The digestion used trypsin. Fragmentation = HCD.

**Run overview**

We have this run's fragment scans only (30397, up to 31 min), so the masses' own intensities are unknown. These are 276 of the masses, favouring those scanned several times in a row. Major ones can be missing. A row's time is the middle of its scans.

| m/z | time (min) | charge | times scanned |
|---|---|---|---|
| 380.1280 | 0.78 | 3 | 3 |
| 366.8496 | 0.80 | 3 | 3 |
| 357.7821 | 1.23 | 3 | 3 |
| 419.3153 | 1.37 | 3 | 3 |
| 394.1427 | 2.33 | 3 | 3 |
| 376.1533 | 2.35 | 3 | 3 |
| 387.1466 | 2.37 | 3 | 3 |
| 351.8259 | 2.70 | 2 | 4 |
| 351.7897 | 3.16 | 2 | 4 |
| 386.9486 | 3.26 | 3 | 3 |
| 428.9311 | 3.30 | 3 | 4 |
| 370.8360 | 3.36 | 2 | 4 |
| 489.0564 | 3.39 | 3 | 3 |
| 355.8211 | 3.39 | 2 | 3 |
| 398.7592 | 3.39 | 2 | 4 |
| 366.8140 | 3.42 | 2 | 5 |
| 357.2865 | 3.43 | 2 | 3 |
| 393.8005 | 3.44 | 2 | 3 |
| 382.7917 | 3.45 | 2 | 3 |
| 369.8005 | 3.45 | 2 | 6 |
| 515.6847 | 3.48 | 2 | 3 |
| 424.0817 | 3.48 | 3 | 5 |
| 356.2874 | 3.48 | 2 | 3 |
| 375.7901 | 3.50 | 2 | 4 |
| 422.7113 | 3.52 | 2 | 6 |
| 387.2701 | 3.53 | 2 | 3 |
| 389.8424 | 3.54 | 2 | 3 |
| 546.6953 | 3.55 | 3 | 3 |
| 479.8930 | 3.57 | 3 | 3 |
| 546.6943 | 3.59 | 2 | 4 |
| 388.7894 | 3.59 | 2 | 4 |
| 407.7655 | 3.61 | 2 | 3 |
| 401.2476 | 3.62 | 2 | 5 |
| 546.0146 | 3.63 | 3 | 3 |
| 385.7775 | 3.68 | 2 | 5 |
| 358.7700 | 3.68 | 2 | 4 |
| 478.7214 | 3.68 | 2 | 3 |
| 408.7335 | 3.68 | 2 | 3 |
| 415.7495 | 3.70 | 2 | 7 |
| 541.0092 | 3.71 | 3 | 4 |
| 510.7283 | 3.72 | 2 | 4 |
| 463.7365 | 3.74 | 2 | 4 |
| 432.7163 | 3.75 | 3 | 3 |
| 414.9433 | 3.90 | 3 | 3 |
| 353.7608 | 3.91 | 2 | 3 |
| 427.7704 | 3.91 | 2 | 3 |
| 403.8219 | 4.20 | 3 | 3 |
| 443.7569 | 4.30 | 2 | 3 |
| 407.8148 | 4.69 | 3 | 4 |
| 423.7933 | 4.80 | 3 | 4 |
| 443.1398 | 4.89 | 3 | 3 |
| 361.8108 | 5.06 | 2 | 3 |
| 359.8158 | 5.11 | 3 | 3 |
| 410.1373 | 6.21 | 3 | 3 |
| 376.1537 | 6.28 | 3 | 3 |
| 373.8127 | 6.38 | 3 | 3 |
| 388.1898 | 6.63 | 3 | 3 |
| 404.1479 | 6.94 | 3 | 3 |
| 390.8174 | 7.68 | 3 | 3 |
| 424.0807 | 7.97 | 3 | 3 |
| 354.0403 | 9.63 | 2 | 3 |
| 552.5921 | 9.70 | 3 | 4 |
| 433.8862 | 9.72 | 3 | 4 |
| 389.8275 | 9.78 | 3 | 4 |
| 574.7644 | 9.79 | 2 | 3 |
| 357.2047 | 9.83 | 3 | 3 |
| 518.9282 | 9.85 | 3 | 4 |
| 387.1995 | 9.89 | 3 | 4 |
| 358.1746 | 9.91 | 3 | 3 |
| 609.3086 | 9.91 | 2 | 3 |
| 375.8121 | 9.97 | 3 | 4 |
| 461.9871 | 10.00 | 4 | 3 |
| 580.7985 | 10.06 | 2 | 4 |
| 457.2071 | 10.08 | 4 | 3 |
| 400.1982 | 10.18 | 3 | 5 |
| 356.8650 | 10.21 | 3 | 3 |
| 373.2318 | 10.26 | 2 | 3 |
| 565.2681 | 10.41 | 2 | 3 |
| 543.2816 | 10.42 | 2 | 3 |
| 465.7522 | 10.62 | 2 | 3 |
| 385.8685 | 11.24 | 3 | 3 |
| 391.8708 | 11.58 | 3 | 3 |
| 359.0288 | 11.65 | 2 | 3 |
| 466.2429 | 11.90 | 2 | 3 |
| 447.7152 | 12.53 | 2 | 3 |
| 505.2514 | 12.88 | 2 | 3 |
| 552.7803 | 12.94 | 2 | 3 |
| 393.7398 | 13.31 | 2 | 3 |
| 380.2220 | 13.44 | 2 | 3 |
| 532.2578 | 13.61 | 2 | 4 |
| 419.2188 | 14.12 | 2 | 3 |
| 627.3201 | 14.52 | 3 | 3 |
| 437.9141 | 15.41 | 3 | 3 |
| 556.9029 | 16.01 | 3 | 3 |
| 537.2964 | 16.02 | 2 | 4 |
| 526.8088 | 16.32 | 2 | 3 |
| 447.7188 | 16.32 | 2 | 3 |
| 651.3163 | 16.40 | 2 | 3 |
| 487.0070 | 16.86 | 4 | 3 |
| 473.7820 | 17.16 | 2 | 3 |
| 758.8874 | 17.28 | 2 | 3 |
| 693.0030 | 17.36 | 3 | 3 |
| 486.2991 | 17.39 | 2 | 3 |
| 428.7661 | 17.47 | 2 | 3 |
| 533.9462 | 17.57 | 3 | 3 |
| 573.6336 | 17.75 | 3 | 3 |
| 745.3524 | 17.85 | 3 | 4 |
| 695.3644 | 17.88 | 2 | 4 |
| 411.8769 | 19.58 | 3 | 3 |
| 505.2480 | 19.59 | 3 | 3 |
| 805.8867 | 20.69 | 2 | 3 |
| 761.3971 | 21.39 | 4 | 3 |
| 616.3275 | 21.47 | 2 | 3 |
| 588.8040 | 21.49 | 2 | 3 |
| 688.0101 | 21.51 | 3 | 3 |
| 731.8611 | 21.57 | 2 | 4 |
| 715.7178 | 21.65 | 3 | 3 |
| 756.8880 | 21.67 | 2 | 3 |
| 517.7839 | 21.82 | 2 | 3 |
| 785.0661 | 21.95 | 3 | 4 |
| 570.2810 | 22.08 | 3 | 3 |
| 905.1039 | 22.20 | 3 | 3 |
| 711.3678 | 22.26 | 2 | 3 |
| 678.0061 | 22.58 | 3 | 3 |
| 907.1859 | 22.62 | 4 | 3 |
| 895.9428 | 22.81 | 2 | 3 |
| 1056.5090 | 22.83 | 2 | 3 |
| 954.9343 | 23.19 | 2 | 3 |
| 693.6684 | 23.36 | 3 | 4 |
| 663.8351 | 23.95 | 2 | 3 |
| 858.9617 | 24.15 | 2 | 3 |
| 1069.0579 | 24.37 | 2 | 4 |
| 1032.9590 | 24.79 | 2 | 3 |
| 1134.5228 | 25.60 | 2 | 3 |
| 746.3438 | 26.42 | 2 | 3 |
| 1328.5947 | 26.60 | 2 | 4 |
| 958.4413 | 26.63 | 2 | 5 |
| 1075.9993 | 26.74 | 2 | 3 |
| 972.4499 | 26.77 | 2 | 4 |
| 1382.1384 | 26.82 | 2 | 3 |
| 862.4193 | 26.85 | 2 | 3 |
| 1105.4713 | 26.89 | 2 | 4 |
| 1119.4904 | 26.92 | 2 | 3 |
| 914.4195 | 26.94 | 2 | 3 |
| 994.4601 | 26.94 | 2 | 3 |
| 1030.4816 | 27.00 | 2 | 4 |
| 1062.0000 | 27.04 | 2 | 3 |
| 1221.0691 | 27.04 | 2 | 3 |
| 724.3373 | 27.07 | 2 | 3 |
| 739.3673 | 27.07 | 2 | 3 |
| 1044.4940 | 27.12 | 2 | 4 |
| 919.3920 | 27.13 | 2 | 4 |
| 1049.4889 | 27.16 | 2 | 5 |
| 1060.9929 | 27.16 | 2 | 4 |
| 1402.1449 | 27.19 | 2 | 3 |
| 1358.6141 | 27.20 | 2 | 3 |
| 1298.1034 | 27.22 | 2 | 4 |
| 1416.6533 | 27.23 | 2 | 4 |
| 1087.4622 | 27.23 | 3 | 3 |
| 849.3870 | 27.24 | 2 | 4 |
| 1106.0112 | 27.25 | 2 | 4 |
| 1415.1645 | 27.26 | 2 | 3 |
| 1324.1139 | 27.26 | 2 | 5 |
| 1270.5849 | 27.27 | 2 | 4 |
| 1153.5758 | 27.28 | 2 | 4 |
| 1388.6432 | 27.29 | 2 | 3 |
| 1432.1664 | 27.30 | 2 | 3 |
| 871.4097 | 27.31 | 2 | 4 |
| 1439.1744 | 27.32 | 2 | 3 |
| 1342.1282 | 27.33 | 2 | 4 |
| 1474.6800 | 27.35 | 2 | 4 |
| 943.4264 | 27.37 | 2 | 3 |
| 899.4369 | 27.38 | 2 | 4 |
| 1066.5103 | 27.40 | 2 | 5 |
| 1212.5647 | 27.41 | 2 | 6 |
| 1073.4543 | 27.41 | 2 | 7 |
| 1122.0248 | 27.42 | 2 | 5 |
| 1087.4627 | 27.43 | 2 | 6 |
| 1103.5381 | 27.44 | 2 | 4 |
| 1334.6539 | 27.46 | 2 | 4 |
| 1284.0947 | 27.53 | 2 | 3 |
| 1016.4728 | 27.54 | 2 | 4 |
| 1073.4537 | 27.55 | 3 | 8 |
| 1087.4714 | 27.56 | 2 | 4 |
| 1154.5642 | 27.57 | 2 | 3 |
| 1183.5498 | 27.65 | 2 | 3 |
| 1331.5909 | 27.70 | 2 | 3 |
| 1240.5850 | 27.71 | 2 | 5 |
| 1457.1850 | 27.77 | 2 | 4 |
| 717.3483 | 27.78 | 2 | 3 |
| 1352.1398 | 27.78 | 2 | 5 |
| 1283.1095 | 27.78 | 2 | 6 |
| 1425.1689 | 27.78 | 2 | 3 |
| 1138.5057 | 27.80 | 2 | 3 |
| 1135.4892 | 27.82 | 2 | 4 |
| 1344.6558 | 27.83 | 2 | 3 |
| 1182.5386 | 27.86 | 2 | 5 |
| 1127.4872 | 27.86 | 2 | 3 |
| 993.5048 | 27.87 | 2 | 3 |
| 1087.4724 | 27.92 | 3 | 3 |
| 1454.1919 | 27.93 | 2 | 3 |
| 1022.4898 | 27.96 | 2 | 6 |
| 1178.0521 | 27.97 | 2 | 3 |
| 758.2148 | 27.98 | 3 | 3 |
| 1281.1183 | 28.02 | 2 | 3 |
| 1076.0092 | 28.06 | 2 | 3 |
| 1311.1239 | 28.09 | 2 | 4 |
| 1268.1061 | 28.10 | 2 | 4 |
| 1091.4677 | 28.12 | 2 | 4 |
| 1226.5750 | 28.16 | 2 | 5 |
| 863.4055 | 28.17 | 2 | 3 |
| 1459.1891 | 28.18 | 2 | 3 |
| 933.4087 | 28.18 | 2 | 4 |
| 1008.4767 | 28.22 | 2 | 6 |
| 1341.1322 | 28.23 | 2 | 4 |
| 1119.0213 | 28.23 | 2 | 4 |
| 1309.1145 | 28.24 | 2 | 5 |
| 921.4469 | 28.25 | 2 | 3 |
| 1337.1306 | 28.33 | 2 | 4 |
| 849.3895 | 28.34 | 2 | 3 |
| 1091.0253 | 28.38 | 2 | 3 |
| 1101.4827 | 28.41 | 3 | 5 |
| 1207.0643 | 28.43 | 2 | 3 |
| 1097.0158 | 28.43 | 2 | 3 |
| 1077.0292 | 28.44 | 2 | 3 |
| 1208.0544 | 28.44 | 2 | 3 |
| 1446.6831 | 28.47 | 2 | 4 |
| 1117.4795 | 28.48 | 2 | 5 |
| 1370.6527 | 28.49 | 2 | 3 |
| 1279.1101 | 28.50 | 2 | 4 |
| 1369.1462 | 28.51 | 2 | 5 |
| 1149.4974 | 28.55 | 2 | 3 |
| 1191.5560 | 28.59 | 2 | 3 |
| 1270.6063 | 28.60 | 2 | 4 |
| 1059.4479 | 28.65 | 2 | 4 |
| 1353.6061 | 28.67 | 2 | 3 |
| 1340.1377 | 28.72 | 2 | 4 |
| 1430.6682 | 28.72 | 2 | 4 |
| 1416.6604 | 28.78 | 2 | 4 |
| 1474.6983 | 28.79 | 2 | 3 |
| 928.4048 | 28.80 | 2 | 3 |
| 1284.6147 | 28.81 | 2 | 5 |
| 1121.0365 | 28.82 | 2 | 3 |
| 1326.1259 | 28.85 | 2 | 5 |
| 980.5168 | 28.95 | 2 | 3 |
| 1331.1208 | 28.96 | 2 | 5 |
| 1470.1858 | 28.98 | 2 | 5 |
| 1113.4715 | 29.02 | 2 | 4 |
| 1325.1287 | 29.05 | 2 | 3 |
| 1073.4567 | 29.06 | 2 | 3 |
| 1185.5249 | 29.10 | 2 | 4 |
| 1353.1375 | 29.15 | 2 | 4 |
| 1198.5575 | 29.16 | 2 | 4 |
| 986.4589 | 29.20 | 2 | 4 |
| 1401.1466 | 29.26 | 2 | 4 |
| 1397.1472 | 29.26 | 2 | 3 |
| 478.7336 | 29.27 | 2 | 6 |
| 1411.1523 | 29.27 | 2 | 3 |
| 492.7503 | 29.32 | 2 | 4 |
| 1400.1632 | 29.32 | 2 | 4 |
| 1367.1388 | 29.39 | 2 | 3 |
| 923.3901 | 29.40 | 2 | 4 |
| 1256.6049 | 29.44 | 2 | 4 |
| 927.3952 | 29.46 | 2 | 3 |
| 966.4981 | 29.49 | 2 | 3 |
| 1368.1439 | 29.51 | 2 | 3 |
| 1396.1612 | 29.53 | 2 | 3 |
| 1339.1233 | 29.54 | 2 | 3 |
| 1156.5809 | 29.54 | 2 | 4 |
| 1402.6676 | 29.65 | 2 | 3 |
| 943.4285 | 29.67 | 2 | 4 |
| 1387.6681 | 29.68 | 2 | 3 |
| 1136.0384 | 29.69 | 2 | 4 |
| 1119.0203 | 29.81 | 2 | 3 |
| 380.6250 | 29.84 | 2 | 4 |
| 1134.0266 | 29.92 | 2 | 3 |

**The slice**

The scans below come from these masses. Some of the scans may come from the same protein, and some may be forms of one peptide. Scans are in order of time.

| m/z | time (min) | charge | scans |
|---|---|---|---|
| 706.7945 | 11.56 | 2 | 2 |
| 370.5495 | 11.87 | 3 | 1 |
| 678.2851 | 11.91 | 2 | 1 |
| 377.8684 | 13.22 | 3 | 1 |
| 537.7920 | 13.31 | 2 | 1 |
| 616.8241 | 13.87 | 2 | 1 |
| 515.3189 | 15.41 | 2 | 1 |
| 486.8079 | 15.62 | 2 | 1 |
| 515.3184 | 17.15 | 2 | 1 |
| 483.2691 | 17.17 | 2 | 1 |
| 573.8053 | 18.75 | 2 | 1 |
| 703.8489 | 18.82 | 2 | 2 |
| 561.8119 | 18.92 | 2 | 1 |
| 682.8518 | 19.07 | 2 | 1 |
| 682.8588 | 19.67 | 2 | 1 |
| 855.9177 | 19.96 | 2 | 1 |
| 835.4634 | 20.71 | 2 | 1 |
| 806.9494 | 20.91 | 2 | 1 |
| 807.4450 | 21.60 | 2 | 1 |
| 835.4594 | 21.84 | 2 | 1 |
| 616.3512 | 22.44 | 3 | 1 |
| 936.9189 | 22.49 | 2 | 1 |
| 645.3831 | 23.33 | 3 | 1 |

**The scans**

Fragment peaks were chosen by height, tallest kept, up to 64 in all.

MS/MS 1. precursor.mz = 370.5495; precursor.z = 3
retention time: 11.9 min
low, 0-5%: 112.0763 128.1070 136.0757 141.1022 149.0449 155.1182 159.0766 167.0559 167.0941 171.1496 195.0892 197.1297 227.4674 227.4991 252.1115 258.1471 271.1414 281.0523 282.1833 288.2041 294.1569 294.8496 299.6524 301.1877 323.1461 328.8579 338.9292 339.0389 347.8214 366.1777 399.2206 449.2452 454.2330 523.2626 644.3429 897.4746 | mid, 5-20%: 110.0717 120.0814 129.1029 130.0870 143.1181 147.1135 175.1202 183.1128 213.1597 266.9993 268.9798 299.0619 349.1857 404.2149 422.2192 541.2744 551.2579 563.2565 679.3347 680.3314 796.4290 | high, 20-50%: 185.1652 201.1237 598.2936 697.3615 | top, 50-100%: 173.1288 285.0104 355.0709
Fragment assignments:
- 147.1135: y1 +K
- 404.2149: y4 +GAE
- 541.2744: y5 +H
- 271.1414: y5++
- 598.2936: y6 +G
- 299.6524: y6++
- 697.3615: y7 +V
- 349.1857: y7++
- 796.4290: y8 +V
- 897.4746: y9 +T
- 449.2452: y9++
- 213.1597: b2 +IV
- 129.1029: y1-H2O
- 130.0870: y1-NH3
- 258.1471: y2-H2O
- 523.2626: y5-H2O
- 680.3314: y7-NH3
- 185.1652: a2
- 252.1115: GHG internal
- 294.1569: VGH internal
- 323.1461: GHGA internal
- 110.0717: imm(H)
Putative IDs: {"IVTVVGHGAEK": 0.99}

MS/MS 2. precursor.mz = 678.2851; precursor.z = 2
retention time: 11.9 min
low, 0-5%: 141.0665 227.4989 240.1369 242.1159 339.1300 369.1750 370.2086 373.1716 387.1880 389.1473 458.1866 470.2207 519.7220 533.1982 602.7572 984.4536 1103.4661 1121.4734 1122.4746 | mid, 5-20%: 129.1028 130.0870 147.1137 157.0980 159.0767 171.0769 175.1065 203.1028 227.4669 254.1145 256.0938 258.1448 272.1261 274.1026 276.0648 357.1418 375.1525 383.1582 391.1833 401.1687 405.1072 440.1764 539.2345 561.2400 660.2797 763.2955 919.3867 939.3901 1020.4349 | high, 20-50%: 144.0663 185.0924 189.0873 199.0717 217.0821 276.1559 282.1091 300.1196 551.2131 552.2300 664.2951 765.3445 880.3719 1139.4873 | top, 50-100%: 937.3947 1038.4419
Fragment assignments:
- 147.1137: y1 +K
- 276.1559: y2 +E
- 391.1833: y3 +D
- 551.2131: y4 +C[Carbamidomethyl]
- 664.2951: y5 +L
- 765.3445: y6 +T
- 880.3719: y7 +D
- 937.3947: y8 +G
- 1038.4419: y9 +T
- 519.7220: y9++
- 1139.4873: y10 +T
- 217.0821: b2 +DT
- 129.1028: y1-H2O
- 130.0870: y1-NH3
- 258.1448: y2-H2O
- 373.1716: y3-H2O
- 533.1982: y4-H2O
- 919.3867: y8-H2O
- 1020.4349: y9-H2O
- 1121.4734: y10-H2O
- 561.2400: y10-H2O++
- 199.0717: b2-H2O
- 300.1196: b3-H2O
- 401.1687: b4-H2O
- 458.1866: b5-H2O
- 189.0873: a2
- 141.0665: TG-H2O internal
- 159.0767: TG internal
- 175.1065: TT-CO internal
- 185.0924: TT-H2O internal
- 203.1028: TT internal
- 256.0938: TGD-H2O internal
- 274.1026: TGD internal
- 276.0648: C[Carbamidomethyl]D internal
- 375.1525: TTGD internal
- 387.1880: GDTL internal
- 389.1473: LC[Carbamidomethyl]D internal
- 405.1072: C[Carbamidomethyl]DE internal
- 1122.4746: y10-H2O iso1
Putative IDs: {"DTTTGDTLC[Carbamidomethyl]DEK": 0.99}

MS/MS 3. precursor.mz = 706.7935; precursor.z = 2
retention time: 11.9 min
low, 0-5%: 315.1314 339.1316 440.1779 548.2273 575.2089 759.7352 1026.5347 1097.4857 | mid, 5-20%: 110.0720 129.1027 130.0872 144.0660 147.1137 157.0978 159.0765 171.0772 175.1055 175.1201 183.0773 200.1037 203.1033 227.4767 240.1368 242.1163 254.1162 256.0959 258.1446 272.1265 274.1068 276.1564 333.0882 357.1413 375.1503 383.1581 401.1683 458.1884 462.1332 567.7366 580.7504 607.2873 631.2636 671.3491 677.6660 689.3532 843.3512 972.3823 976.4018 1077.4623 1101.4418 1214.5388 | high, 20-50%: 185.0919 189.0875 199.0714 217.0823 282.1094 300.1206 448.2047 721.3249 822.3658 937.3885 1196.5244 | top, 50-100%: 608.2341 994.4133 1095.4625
Relative to scan 2, this peptide measures about 57.02 Da heavier. Recurring here: scan 2's b2, y1 and y2. Shifted by that mass: scan 2's y3 to 448.2047, y4 to 608.2341, y5 to 721.3249, y6 to 822.3658, y7 to 937.3885.
Fragment assignments:
- 147.1137: y1 +K
- 276.1564: y2 +E
- 448.2047: y3 +D[Carbamidomethyl]
- 608.2341: y4 +C[Carbamidomethyl]
- 721.3249: y5 +L
- 822.3658: y6 +T
- 937.3885: y7 +D
- 994.4133: y8 +G
- 1095.4625: y9 +T
- 548.2273: y9++
- 1196.5244: y10 +T
- 217.0823: b2 +DT
- 129.1027: y1-H2O
- 130.0872: y1-NH3
- 258.1446: y2-H2O
- 976.4018: y8-H2O
- 1077.4623: y9-H2O
- 199.0714: b2-H2O
- 300.1206: b3-H2O
- 401.1683: b4-H2O
- 458.1884: b5-H2O
- 189.0875: a2
- 159.0765: TG internal
- 185.0919: TT-H2O internal
- 203.1033: TT internal
- 333.0882: C[Carbamidomethyl]D[Carbamidomethyl] internal
- 375.1503: TTGD internal
- 462.1332: C[Carbamidomethyl]D[Carbamidomethyl]E internal
Putative IDs: {"DTTTGDTLC[Carbamidomethyl]D[Carbamidomethyl]EK": 0.75}

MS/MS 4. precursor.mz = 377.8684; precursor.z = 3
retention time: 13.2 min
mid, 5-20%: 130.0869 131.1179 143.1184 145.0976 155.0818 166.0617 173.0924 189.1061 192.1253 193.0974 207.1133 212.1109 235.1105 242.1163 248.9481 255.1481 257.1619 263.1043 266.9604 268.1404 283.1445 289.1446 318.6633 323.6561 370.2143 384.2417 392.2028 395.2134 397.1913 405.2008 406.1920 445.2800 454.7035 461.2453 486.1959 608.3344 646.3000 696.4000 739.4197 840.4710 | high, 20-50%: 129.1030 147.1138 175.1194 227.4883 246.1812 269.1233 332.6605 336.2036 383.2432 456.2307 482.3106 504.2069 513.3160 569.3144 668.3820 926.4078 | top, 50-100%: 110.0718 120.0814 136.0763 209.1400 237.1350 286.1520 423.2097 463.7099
Fragment assignments:
- 175.1194: y1 +R
- 456.2307: y3 +SH[Carbamidomethyl]
- 569.3144: y4 +I
- 668.3820: y5 +V
- 739.4197: y6 +A
- 370.2143: y6++
- 840.4710: y7 +T
- 110.0718: imm(H)
- 136.0763: imm(Y)
Putative IDs: {"AGYTAVISH[Carbamidomethyl]R": 0.75}

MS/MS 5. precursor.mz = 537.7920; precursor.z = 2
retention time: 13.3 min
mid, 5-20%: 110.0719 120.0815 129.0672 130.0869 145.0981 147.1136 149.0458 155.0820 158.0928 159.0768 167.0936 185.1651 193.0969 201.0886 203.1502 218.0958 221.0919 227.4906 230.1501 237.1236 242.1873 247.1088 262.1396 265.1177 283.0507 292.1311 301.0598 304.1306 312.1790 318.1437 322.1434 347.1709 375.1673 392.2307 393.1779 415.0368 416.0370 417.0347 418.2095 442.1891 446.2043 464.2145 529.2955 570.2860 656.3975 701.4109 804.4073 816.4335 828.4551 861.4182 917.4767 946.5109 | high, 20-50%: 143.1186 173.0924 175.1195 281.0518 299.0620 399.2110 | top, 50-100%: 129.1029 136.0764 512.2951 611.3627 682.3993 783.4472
Fragment assignments:
- 175.1195: y1 +R
- 312.1790: y2 +H
- 399.2110: y3 +S
- 512.2951: y4 +I
- 611.3627: y5 +V
- 682.3993: y6 +A
- 783.4472: y7 +T
- 392.2307: y7++
- 946.5109: y8 +Y
- 129.0672: b2 +AG
- 292.1311: b3 +Y
- 393.1779: b4 +T
- 464.2145: b5 +A
- 158.0928: y1-NH3
- 375.1673: b4-H2O
- 446.2043: b5-H2O
- 145.0981: TA-CO internal
- 155.0820: TA-H2O internal
- 173.0924: TA internal
- 193.0969: GY-CO internal
- 221.0919: GY internal
- 237.1236: YT-CO internal
- 247.1088: YT-H2O internal
- 265.1177: YT internal
- 304.1306: GYT-H2O internal
- 322.1434: GYT internal
- 110.0719: imm(H)
- 136.0764: imm(Y)
Putative IDs: {"AGYTAVISHR": 0.99}

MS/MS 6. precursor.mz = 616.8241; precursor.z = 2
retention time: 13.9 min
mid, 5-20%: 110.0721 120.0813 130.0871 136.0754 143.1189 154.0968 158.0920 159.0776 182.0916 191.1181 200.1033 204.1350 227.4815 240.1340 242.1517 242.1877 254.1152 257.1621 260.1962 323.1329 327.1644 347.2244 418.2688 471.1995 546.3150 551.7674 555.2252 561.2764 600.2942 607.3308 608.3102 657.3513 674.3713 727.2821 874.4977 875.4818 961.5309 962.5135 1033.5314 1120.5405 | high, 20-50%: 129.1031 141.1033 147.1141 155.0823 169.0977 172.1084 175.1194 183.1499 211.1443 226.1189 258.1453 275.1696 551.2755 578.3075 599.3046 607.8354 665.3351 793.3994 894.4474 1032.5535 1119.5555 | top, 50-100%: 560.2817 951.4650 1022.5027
Fragment assignments:
- 175.1194: y1 +R
- 578.3075: y5
- 665.3351: y6 +S
- 793.3994: y7 +Q
- 894.4474: y8 +T
- 951.4650: y9 +G
- 1022.5027: y10 +A
- 1119.5555: y11 +P
- 560.2817: y11++
- 211.1443: b2 +IP
- 158.0920: y1-NH3
- 561.2764: y5-NH3
- 551.7674: y11-NH3++
- 183.1499: a2
- 608.3102: p-NH3++
- 141.1033: PA-CO internal
- 159.0776: GT internal
- 169.0977: PA internal
- 172.1084: AQ-CO internal
- 200.1033: AQ internal
- 226.1189: PAG internal
- 327.1644: PAGT internal
- 120.0813: imm(F)
Putative IDs: {"IPAGTQSGAQFR": 0.99}

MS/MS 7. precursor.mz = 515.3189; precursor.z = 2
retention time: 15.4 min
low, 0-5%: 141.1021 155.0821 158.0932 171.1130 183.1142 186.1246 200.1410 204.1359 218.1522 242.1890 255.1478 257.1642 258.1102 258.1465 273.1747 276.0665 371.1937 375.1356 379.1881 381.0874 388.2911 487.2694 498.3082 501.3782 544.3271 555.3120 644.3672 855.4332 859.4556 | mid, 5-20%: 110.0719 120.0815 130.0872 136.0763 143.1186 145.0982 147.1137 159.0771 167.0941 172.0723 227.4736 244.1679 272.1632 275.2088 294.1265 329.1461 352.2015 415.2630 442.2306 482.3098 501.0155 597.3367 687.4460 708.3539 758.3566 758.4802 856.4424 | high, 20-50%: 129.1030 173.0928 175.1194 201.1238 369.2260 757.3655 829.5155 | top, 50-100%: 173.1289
Fragment assignments:
- 147.1137: y1 +K
- 275.2088: y2 +K
- 388.2911: y3 +I
- 501.3782: y4 +I
- 687.4460: y5 +E[Carbamidomethyl]
- 758.4802: y6 +A
- 829.5155: y7 +A
- 415.2630: y7++
- 201.1238: b2 +SI
- 272.1632: b3 +A
- 129.1030: y1-H2O
- 130.0872: y1-NH3
- 183.1142: b2-H2O
- 173.1289: a2
- 244.1679: a3
- 329.1461: AAE[Carbamidomethyl] internal
- 371.1937: AE[Carbamidomethyl]I internal
- 442.2306: IAAE[Carbamidomethyl] internal
Putative IDs: {"SIAAE[Carbamidomethyl]IIKK": 0.90}

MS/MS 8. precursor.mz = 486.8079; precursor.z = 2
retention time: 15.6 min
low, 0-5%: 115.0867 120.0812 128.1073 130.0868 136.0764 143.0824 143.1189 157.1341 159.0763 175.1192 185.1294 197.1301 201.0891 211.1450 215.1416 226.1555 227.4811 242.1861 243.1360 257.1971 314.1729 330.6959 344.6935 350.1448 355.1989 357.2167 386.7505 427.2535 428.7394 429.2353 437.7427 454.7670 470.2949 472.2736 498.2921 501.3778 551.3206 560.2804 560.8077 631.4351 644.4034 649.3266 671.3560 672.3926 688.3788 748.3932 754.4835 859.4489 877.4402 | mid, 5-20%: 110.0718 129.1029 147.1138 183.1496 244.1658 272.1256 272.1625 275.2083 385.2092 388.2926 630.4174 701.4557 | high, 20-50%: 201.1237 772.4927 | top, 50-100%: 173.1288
Compared with scan 7, the neutral mass is about 57.02 Da lighter. Recurring here: that scan's b2, b3, y1, y2, y3 and y4. Moved by the same mass, divided by the ion's charge: that scan's y5 to 630.4174, y6 to 701.4557, y7 to 772.4927, y7++ to 386.7505.
Fragment assignments:
- 147.1138: y1 +K
- 275.2083: y2 +K
- 388.2926: y3 +I
- 501.3778: y4 +I
- 630.4174: y5 +E
- 701.4557: y6 +A
- 772.4927: y7 +A
- 386.7505: y7++
- 201.1237: b2 +SI
- 272.1625: b3 +A
- 129.1029: y1-H2O
- 130.0868: y1-NH3
- 257.1971: y2-H2O
- 754.4835: y7-H2O
- 173.1288: a2
- 244.1658: a3
- 115.0867: AA-CO internal
- 143.0824: AA internal
- 157.1341: IA-CO internal
- 185.1294: IA internal
- 201.0891: AE internal
- 215.1416: EI-CO internal
- 242.1861: IK internal
- 243.1360: EI internal
- 272.1256: AAE internal
- 314.1729: AEI internal
- 385.2092: IAAE internal
- 427.2535: AEII internal
Putative IDs: {"SIAAEIIKK": 0.99}

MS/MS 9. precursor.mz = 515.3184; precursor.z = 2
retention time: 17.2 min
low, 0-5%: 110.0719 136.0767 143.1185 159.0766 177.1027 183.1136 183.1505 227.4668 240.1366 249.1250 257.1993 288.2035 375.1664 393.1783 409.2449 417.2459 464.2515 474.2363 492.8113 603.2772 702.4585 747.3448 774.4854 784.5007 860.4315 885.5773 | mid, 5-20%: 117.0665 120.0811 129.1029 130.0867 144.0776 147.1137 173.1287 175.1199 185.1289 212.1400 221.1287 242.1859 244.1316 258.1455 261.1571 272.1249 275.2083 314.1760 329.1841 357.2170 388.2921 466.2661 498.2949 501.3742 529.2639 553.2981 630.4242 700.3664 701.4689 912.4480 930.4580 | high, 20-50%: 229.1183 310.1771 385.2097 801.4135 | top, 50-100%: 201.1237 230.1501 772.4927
Same precursor as scan 7, but 2 min later. A modification may sit on another residue here, which would move the fragments between the two sites. The peaks in common include that scan's y1, y2, y3 and y4.
Fragment assignments:
- 147.1137: y1 +K
- 275.2083: y2 +K
- 388.2921: y3 +I
- 501.3742: y4 +I
- 630.4242: y5 +E
- 701.4689: y6 +A
- 772.4927: y7 +A
- 885.5773: y8 +I
- 258.1455: b2 +[Carbamidomethyl]-SI
- 329.1841: b3 +A
- 529.2639: b5 +AE
- 129.1029: y1-H2O
- 130.0867: y1-NH3
- 257.1993: y2-H2O
- 240.1366: b2-H2O
- 117.0665: a1
- 230.1501: a2
- 185.1289: IA internal
- 242.1859: IK internal
- 272.1249: AAE internal
- 385.2097: IAAE internal
Putative IDs: {"[Carbamidomethyl]-SIAAEIIKK": 0.85}

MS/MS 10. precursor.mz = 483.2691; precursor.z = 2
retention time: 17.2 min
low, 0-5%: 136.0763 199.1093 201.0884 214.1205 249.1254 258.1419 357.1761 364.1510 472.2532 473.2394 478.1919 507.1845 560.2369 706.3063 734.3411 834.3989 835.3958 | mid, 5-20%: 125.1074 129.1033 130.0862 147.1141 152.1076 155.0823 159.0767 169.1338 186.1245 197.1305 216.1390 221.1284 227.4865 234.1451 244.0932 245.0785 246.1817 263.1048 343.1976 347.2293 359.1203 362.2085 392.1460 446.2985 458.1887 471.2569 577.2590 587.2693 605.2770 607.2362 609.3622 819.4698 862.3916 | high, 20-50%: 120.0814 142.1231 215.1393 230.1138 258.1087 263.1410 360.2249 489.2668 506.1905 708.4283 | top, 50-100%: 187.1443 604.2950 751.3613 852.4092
Fragment assignments:
- 147.1141: y1 +K
- 234.1451: y2 +S
- 347.2293: y3 +L
- 446.2985: y4 +V
- 609.3622: y5 +Y
- 708.4283: y6 +V
- 258.1087: b2 +[Carbamidomethyl]-AE
- 357.1761: b3 +V
- 129.1033: y1-H2O
- 130.0862: y1-NH3
- 215.1393: y4-NH3++
- 819.4698: y7-H2O
- 230.1138: a2
- 362.2085: VYV internal
- 136.0763: imm(Y)
Putative IDs: {"[Carbamidomethyl]-AEVYVLSK": 0.55, "AE[Carbamidomethyl]VYVLSK": 0.15}
Too few site-determining ions to place the modification firmly.

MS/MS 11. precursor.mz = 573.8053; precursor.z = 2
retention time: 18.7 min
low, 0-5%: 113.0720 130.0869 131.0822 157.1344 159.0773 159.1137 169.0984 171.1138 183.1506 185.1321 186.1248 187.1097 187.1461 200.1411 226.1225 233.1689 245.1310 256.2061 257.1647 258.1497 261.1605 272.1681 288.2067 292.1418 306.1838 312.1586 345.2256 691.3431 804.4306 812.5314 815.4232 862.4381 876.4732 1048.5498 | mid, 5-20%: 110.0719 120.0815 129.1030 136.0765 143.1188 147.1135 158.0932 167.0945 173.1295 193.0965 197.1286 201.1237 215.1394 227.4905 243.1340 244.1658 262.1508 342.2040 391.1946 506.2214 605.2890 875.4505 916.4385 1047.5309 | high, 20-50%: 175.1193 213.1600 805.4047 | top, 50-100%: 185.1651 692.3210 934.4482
Fragment assignments:
- 175.1193: y1 +R
- 262.1508: y2 +S
- 391.1946: y3 +E
- 506.2214: y4 +D
- 605.2890: y5 +V
- 692.3210: y6 +S
- 805.4047: y7 +L
- 934.4482: y8 +E
- 1047.5309: y9 +I
- 213.1600: b2 +VI
- 342.2040: b3 +E
- 158.0932: y1-NH3
- 916.4385: y8-H2O
- 185.1651: a2
- 159.1137: SV-CO internal
- 169.0984: SV-H2O internal
- 173.1295: LS-CO internal
- 187.1097: SV internal
- 201.1237: LS internal
- 215.1394: IE-CO internal
- 243.1340: IE internal
Putative IDs: {"VIELSVDESR": 0.99}

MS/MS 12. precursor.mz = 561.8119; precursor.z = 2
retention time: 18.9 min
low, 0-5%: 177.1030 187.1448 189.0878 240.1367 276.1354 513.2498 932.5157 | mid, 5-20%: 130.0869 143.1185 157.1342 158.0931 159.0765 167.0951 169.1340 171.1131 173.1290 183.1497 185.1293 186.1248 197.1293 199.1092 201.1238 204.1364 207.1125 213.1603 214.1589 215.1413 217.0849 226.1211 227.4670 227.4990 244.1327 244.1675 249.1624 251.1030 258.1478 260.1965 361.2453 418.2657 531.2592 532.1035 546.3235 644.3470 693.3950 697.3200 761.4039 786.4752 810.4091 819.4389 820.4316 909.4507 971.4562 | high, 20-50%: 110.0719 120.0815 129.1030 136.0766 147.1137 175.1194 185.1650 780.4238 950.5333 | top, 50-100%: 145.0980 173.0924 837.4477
Fragment assignments:
- 147.1137: y1 +K
- 260.1965: y2 +L
- 361.2453: y3 +T
- 418.2657: y4 +G
- 546.3235: y5 +Q
- 693.3950: y6 +F
- 780.4238: y7 +S
- 837.4477: y8 +G
- 950.5333: y9 +I
- 173.0924: b2 +TA
- 129.1030: y1-H2O
- 130.0869: y1-NH3
- 819.4389: y8-H2O
- 820.4316: y8-NH3
- 932.5157: y9-H2O
- 145.0980: a2
- 143.1185: IG-CO internal
- 157.1342: AI-CO internal
- 159.0765: GT internal
- 171.1131: IG internal
- 185.1293: AI internal
- 187.1448: TL-CO internal
- 197.1293: TL-H2O internal
- 215.1413: TL internal
- 240.1367: IGS-H2O internal
- 258.1478: IGS internal
- 276.1354: FQ internal
- 120.0815: imm(F)
Putative IDs: {"TAIGSFQGTLK": 0.99}

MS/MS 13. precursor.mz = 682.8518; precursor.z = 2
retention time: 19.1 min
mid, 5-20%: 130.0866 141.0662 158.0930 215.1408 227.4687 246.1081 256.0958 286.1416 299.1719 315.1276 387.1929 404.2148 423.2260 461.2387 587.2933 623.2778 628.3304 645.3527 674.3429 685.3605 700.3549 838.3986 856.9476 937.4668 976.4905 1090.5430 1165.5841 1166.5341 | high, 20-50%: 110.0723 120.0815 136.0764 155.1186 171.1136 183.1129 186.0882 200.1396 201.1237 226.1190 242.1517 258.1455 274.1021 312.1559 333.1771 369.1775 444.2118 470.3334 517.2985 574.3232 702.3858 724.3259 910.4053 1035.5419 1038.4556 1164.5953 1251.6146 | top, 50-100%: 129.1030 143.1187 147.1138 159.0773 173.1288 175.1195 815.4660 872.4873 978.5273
Fragment assignments:
- 147.1138: y1 +K
- 404.2148: y3 +QE
- 517.2985: y4 +L
- 645.3527: y5 +Q
- 815.4660: y7 +GL
- 978.5273: y8 +Y
- 1164.5953: y9 +E[Carbamidomethyl]
- 1251.6146: y10 +S
- 201.1237: b2 +LS
- 387.1929: b3 +E[Carbamidomethyl]
- 129.1030: y1-H2O
- 130.0866: y1-NH3
- 258.1455: y2-H2O
- 628.3304: y5-NH3
- 183.1129: b2-H2O
- 369.1775: b3-H2O
- 173.1288: a2
- 674.3429: p-NH3++
- 299.1719: GLQ internal
- 136.0764: imm(Y)
Putative IDs: {"LSE[Carbamidomethyl]YGLQLQEK": 0.45, "LSEYGLQLQE[Carbamidomethyl]K": 0.30}
Too few site-determining ions to place the modification firmly.

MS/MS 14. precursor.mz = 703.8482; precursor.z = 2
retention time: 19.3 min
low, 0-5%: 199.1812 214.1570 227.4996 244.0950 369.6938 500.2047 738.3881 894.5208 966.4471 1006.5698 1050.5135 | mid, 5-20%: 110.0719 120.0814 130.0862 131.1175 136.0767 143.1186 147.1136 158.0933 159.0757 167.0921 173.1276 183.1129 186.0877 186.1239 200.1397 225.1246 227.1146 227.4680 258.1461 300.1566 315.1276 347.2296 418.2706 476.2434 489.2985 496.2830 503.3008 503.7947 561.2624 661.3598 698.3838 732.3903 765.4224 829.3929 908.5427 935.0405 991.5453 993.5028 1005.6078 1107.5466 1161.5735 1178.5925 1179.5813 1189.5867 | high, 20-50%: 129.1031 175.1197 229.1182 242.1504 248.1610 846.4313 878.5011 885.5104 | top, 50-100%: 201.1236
Fragment assignments:
- 147.1136: y1 +K
- 248.1610: y2 +T
- 347.2296: y3 +V
- 418.2706: y4 +A
- 489.2985: y5 +A
- 661.3598: y6 +D[Carbamidomethyl]
- 732.3903: y7 +A
- 846.4313: y8 +N
- 993.5028: y9 +F
- 1107.5466: y10 +N
- 1178.5925: y11 +A
- 229.1182: b2 +DI
- 300.1566: b3 +A
- 561.2624: b5 +NF
- 129.1031: y1-H2O
- 130.0862: y1-NH3
- 829.3929: y8-NH3
- 1161.5735: y11-NH3
- 201.1236: a2
- 158.0933: AN-CO internal
- 186.0877: AN internal
- 242.1504: AAV internal
- 244.0950: AD[Carbamidomethyl] internal
- 120.0814: imm(F)
Putative IDs: {"DIANFNAD[Carbamidomethyl]AAVTK": 0.90}

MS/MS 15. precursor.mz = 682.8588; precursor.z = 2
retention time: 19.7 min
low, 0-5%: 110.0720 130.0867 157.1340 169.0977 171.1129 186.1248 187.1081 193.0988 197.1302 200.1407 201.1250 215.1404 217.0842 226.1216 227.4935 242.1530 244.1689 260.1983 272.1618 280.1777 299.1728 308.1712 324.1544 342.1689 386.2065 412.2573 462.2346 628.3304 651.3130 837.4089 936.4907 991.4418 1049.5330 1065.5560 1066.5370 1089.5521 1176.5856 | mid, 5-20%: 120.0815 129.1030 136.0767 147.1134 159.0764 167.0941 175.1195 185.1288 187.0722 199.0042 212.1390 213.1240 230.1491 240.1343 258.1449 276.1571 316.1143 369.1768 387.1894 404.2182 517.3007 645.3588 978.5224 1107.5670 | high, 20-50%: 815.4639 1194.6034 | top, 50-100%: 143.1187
Fragment assignments:
- 147.1134: y1 +K
- 276.1571: y2 +E
- 404.2182: y3 +Q
- 517.3007: y4 +L
- 645.3588: y5 +Q
- 815.4639: y7 +GL
- 978.5224: y8 +Y
- 1107.5670: y9 +E
- 1194.6034: y10 +S
- 171.1129: b1 +[Carbamidomethyl]-L
- 258.1449: b2 +S
- 387.1894: b3 +E
- 1089.5521: b9
- 129.1030: y1-H2O
- 130.0867: y1-NH3
- 386.2065: y3-H2O
- 628.3304: y5-NH3
- 1176.5856: y10-H2O
- 240.1343: b2-H2O
- 369.1768: b3-H2O
- 143.1187: a1
- 230.1491: a2
- 217.0842: SE internal
- 242.1530: LQ internal
- 299.1728: GLQ internal
- 412.2573: GLQL internal
- 462.2346: YGLQ internal
- 136.0767: imm(Y)
Putative IDs: {"[Carbamidomethyl]-LSEYGLQLQEK": 0.80}

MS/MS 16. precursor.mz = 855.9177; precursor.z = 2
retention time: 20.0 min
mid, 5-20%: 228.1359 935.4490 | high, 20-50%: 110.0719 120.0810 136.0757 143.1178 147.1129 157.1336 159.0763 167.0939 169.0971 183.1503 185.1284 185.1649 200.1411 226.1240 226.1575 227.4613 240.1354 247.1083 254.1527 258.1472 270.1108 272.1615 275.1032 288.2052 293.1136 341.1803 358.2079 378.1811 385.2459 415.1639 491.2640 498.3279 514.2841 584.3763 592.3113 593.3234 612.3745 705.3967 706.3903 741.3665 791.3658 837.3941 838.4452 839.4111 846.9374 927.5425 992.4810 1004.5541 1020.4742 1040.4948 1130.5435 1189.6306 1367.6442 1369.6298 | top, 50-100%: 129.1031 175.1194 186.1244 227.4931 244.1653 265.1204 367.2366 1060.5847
Fragment assignments:
- 147.1129: y1 +K
- 378.1811: y3 +C[Carbamidomethyl]A
- 491.2640: y4 +I
- 592.3113: y5 +T
- 705.3967: y6 +I
- 1060.5847: y10
- 1189.6306: y11 +E
- 293.1136: b2 +EY
- 129.1031: y1-H2O
- 200.1411: y2-H2O
- 275.1032: b2-H2O
- 265.1204: a2
- 136.0757: imm(Y)
Putative IDs: {"EYASAEGAQVITIC[Carbamidomethyl]AK": 0.95}

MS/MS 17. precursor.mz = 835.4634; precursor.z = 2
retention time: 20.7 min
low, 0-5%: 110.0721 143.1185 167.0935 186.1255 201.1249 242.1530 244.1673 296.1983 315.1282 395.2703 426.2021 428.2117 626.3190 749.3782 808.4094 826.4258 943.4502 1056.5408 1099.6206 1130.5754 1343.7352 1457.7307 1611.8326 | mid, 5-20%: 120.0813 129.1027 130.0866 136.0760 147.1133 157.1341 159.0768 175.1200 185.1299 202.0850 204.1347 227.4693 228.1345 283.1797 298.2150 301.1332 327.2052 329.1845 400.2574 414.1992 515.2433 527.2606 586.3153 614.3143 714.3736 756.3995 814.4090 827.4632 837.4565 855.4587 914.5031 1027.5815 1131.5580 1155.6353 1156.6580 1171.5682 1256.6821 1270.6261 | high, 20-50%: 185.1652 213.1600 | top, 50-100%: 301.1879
Fragment assignments:
- 147.1133: y1 +K
- 204.1347: y2 +G
- 301.1879: y3 +P
- 400.2574: y4 +V
- 586.3153: y5 +E[Carbamidomethyl]
- 714.3736: y6 +Q
- 827.4632: y7 +L
- 914.5031: y8 +S
- 1027.5815: y9 +L
- 1155.6353: y11 +GA
- 1256.6821: y12 +T
- 1343.7352: y13 +S
- 213.1600: b2 +VL
- 327.2052: b3 +N
- 129.1027: y1-H2O
- 130.0866: y1-NH3
- 186.1255: y2-H2O
- 283.1797: y3-H2O
- 626.3190: b7-NH3
- 826.4258: b9-NH3
- 185.1652: a2
- 157.1341: AL-CO internal
- 159.0768: TG internal
- 185.1299: AL internal
- 201.1249: LS internal
- 228.1345: LN internal
- 315.1282: QE[Carbamidomethyl] internal
- 329.1845: SLQ internal
- 414.1992: QE[Carbamidomethyl]V internal
- 428.2117: LQE[Carbamidomethyl] internal
- 515.2433: SLQE[Carbamidomethyl] internal
Putative IDs: {"VLNSTGALSLQE[Carbamidomethyl]VPGK": 0.90}

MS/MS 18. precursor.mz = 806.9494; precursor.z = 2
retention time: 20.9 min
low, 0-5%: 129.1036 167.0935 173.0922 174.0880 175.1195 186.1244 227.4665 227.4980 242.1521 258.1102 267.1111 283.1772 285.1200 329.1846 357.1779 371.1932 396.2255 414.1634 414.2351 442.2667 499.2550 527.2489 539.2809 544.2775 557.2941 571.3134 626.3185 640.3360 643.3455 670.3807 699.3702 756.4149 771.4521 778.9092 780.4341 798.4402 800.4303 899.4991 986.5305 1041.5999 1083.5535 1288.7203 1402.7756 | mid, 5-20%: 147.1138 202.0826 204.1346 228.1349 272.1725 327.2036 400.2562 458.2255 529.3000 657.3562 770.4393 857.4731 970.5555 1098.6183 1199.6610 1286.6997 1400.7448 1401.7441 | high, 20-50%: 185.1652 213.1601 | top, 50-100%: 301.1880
Compared with scan 17, the neutral mass is about 57.03 Da lighter. The peaks in common include that scan's b2, b3, y1, y2, y3 and y4. Moved by the same mass: scan 17's y5 to 529.3000, y6 to 657.3562, y7 to 770.4393, y8 to 857.4731, y9 to 970.5555.
Fragment assignments:
- 147.1138: y1 +K
- 204.1346: y2 +G
- 301.1880: y3 +P
- 400.2562: y4 +V
- 529.3000: y5 +E
- 657.3562: y6 +Q
- 770.4393: y7 +L
- 857.4731: y8 +S
- 970.5555: y9 +L
- 1041.5999: y10 +A
- 1098.6183: y11 +G
- 1199.6610: y12 +T
- 1286.6997: y13 +S
- 1400.7448: y14 +N
- 213.1601: b2 +VL
- 327.2036: b3 +N
- 414.2351: b4 +S
- 643.3455: b7 +TGA
- 129.1036: y1-H2O
- 186.1244: y2-H2O
- 283.1772: y3-H2O
- 640.3360: y6-NH3
- 396.2255: b4-H2O
- 626.3185: b7-NH3
- 185.1652: a2
- 798.4402: p-NH3++
- 174.0880: NS-CO internal
- 202.0826: NS internal
- 228.1349: LN internal
- 242.1521: LQ internal
- 258.1102: QE internal
- 329.1846: SLQ internal
- 357.1779: QEV internal
- 371.1932: LQE internal
- 442.2667: LSLQ internal
- 458.2255: SLQE internal
- 1401.7441: y14 iso1
Putative IDs: {"VLNSTGALSLQEVPGK": 0.99}

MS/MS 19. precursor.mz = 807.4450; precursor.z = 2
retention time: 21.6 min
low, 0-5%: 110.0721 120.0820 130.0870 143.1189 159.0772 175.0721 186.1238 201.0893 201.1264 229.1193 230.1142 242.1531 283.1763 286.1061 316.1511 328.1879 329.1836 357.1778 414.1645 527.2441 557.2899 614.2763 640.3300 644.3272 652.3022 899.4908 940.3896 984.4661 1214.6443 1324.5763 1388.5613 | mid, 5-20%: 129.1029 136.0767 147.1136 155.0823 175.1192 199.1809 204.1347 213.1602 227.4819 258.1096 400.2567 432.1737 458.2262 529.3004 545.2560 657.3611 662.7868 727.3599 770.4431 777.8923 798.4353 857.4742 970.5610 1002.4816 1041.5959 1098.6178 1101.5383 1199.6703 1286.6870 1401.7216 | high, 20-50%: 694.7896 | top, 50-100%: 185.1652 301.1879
Relative to scan 18, the neutral mass is about 0.99 Da heavier. The peaks in common include scan 18's y5, y6, y7, y8, y9, y10, y11 and y12. Moved by the same mass: scan 18's b3 to 328.1879, b7 to 644.3272, y14 to 1401.7216.
Fragment assignments:
- 147.1136: y1 +K
- 204.1347: y2 +G
- 301.1879: y3 +P
- 400.2567: y4 +V
- 529.3004: y5 +E
- 657.3611: y6 +Q
- 770.4431: y7 +L
- 857.4742: y8 +S
- 970.5610: y9 +L
- 1041.5959: y10 +A
- 1098.6178: y11 +G
- 1199.6703: y12 +T
- 1401.7216: y14 +N[Deamidated]S
- 213.1602: b2 +VL
- 328.1879: b3 +N[Deamidated]
- 644.3272: b7
- 129.1029: y1-H2O
- 130.0870: y1-NH3
- 186.1238: y2-H2O
- 283.1763: y3-H2O
- 640.3300: y6-NH3
- 185.1652: a2
- 798.4353: p-H2O++
- 155.0823: PG internal
- 159.0772: TG internal
- 229.1193: LN[Deamidated] internal
- 230.1142: TGA internal
- 242.1531: LQ internal
- 258.1096: QE internal
- 316.1511: LN[Deamidated]S internal
- 329.1836: SLQ internal
- 357.1778: QEV internal
- 458.2262: SLQE internal
Putative IDs: {"VLN[Deamidated]STGALSLQEVPGK": 0.99}

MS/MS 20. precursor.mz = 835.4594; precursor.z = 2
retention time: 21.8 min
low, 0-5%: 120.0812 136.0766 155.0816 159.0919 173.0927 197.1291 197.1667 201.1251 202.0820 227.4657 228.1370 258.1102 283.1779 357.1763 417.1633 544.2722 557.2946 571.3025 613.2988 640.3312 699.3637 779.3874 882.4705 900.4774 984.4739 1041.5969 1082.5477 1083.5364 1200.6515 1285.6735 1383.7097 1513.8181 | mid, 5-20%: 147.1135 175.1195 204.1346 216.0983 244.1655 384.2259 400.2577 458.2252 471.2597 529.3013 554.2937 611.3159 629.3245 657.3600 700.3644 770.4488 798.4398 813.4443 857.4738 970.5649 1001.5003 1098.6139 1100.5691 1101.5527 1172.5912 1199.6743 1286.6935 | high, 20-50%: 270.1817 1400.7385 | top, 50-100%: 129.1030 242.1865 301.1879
Same precursor as scan 17. A modification may sit on another residue here, which would move the fragments between the two sites. The peaks in common include scan 17's y1, y2, y3 and y4.
Fragment assignments:
- 147.1135: y1 +K
- 204.1346: y2 +G
- 301.1879: y3 +P
- 400.2577: y4 +V
- 529.3013: y5 +E
- 657.3600: y6 +Q
- 770.4488: y7 +L
- 857.4738: y8 +S
- 970.5649: y9 +L
- 1041.5969: y10 +A
- 1098.6139: y11 +G
- 1199.6743: y12 +T
- 1286.6935: y13 +S
- 1400.7385: y14 +N
- 1513.8181: y15 +L
- 270.1817: b2 +[Carbamidomethyl]-VL
- 384.2259: b3 +N
- 471.2597: b4 +S
- 629.3245: b6 +TG
- 700.3644: b7 +A
- 813.4443: b8 +L
- 900.4774: b9 +S
- 283.1779: y3-H2O
- 640.3312: y6-NH3
- 1383.7097: y14-NH3
- 554.2937: b5-H2O
- 611.3159: b6-H2O
- 882.4705: b9-H2O
- 129.1030: a1
- 242.1865: a2
- 155.0816: PG internal
- 197.1291: VP internal
- 201.1251: LS internal
- 202.0820: NS internal
- 228.1370: LN internal
- 258.1102: QE internal
- 357.1763: QEV internal
- 458.2252: SLQE internal
Putative IDs: {"[Carbamidomethyl]-VLNSTGALSLQEVPGK": 0.85}

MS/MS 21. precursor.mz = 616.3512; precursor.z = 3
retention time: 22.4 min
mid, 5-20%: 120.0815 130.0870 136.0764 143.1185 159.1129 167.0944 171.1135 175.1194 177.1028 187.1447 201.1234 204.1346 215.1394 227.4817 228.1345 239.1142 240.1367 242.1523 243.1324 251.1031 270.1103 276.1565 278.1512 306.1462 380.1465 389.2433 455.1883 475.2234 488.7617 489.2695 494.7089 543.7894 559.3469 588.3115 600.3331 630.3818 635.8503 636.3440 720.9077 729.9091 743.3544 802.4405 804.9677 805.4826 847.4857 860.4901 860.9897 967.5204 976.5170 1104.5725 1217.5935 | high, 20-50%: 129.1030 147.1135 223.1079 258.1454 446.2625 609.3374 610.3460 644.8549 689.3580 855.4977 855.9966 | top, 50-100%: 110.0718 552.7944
Fragment assignments:
- 147.1135: y1 +K
- 276.1565: y2 +E
- 389.2433: y3 +L
- 446.2625: y4 +G
- 559.3469: y5 +L
- 630.3818: y6 +A
- 804.9677: y14++
- 855.4977: y15++ +T
- 239.1142: b2 +HT
- 847.4857: b7
- 976.5170: b8 +E
- 488.7617: b8++
- 1104.5725: b9 +Q
- 552.7944: b9++
- 609.3374: b10++ +I
- 644.8549: b11++ +A
- 729.9091: b13++ +LG
- 129.1030: y1-H2O
- 130.0870: y1-NH3
- 258.1454: y2-H2O
- 543.7894: b9-H2O++
- 600.3331: b10-H2O++
- 635.8503: b11-H2O++
- 636.3440: b11-NH3++
- 720.9077: b13-H2O++
- 610.3460: p-H2O+++
- 143.1185: LG-CO internal
- 171.1135: LG internal
- 187.1447: TL-CO internal
- 215.1394: TL internal
- 242.1523: QI internal
- 243.1324: EL internal
- 110.0718: imm(H)
- 855.9966: y15++ iso1
Putative IDs: {"HTLRPELEQIALGLEK": 0.99}

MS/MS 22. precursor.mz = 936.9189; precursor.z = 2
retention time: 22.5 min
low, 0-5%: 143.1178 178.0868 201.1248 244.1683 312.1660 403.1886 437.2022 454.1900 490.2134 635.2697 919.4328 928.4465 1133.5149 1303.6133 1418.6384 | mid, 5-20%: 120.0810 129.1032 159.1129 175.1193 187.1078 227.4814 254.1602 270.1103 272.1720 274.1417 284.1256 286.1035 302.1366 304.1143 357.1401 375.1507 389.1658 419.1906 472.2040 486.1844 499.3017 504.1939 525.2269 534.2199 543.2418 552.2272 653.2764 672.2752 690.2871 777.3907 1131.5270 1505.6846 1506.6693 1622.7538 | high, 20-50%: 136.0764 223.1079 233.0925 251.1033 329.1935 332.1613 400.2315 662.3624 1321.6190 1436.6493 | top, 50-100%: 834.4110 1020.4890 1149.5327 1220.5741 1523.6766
Fragment assignments:
- 175.1193: y1 +R
- 272.1720: y2 +P
- 329.1935: y3 +G
- 400.2315: y4 +A
- 499.3017: y5 +V
- 662.3624: y6 +Y
- 777.3907: y7 +D
- 834.4110: y8 +G
- 1020.4890: y9 +W
- 1149.5327: y10 +E
- 1220.5741: y11 +A
- 1321.6190: y12 +T
- 1436.6493: y13 +D
- 1523.6766: y14 +S
- 1622.7538: y15 +V
- 251.1033: b2 +YS
- 437.2022: b4 +VS
- 552.2272: b5 +D
- 653.2764: b6 +T
- 254.1602: y2-H2O
- 312.1660: y3-NH3
- 1131.5270: y10-H2O
- 1303.6133: y12-H2O
- 1418.6384: y13-H2O
- 233.0925: b2-H2O
- 332.1613: b3-H2O
- 419.1906: b4-H2O
- 534.2199: b5-H2O
- 635.2697: b6-H2O
- 223.1079: a2
- 159.1129: SV-CO internal
- 187.1078: SV internal
- 274.1417: SVS internal
- 284.1256: VSD-H2O internal
- 286.1035: SDT-H2O internal
- 302.1366: VSD internal
- 304.1143: SDT internal
- 375.1507: SDTA internal
- 389.1658: SVSD internal
- 136.0764: imm(Y)
Putative IDs: {"YSVSDTAEWGDYVAGPR": 0.99}

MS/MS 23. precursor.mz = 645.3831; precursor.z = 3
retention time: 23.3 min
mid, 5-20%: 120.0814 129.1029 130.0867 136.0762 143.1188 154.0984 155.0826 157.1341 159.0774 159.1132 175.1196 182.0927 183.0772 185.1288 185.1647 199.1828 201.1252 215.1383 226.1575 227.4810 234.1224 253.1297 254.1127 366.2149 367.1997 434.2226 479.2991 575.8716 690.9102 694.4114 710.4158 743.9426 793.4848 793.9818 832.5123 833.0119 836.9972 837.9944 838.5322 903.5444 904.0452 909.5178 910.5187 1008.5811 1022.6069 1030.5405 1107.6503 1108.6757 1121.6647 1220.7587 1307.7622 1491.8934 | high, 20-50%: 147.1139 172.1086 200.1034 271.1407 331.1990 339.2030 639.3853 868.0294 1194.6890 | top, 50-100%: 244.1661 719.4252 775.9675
Fragment assignments:
- 147.1139: y1 +K
- 244.1661: y2 +P
- 331.1990: y3 +S
- 838.5322: y8
- 575.8716: y11++ +GVR
- 690.9102: y13++ +TE
- 719.4252: y14++ +G
- 775.9675: y15++ +L
- 832.5123: y16++ +L
- 868.0294: y17++ +A
- 903.5444: y18++ +A
- 200.1034: b2 +QA
- 271.1407: b3 +A
- 129.1029: y1-H2O
- 130.0867: y1-NH3
- 226.1575: y2-H2O
- 710.4158: y14-H2O++
- 182.0927: b2-H2O
- 183.0772: b2-NH3
- 253.1297: b3-H2O
- 254.1127: b3-NH3
- 366.2149: b4-H2O
- 367.1997: b4-NH3
- 479.2991: b5-H2O
- 694.4114: b14-H2O++
- 743.9426: b15-H2O++
- 793.4848: b16-H2O++
- 836.9972: b17-H2O++
- 172.1086: a2
- 639.3853: p-H2O+++
- 157.1341: AL-CO internal
- 159.0774: GT internal
- 185.1288: AL internal
- 793.9818: b16-H2O++ iso1
- 833.0119: y16++ iso1
- 904.0452: y18++ iso1
Putative IDs: {"QAALLGTEGVRPLVVVSPK": 0.99}

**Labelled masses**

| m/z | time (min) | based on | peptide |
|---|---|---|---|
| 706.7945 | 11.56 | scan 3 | DTTTGDTLC[Carbamidomethyl]D[Carbamidomethyl]EK (uncertain) |
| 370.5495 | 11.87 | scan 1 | IVTVVGHGAEK |
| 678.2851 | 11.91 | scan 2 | DTTTGDTLC[Carbamidomethyl]DEK |
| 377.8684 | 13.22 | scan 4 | AGYTAVISH[Carbamidomethyl]R (uncertain) |
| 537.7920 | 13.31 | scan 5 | AGYTAVISHR |
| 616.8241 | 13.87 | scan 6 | IPAGTQSGAQFR |
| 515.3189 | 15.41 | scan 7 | SIAAE[Carbamidomethyl]IIKK |
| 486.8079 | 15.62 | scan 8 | SIAAEIIKK |
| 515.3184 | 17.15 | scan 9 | [Carbamidomethyl]-SIAAEIIKK |
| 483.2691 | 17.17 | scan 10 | [Carbamidomethyl]-AEVYVLSK (uncertain) |
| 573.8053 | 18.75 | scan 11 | VIELSVDESR |
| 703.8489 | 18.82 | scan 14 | DIANFNAD[Carbamidomethyl]AAVTK |
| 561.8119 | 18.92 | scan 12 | TAIGSFQGTLK |
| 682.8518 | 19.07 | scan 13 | LSE[Carbamidomethyl]YGLQLQEK (only a guess) |
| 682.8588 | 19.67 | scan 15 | [Carbamidomethyl]-LSEYGLQLQEK (uncertain) |
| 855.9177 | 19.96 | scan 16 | EYASAEGAQVITIC[Carbamidomethyl]AK |
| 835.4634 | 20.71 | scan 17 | VLNSTGALSLQE[Carbamidomethyl]VPGK |
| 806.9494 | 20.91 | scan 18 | VLNSTGALSLQEVPGK |
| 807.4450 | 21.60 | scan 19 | VLN[Deamidated]STGALSLQEVPGK |
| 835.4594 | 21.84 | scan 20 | [Carbamidomethyl]-VLNSTGALSLQEVPGK |
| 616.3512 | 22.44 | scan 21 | HTLRPELEQIALGLEK |
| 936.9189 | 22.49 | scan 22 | YSVSDTAEWGDYVAGPR |
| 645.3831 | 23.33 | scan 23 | QAALLGTEGVRPLVVVSPK |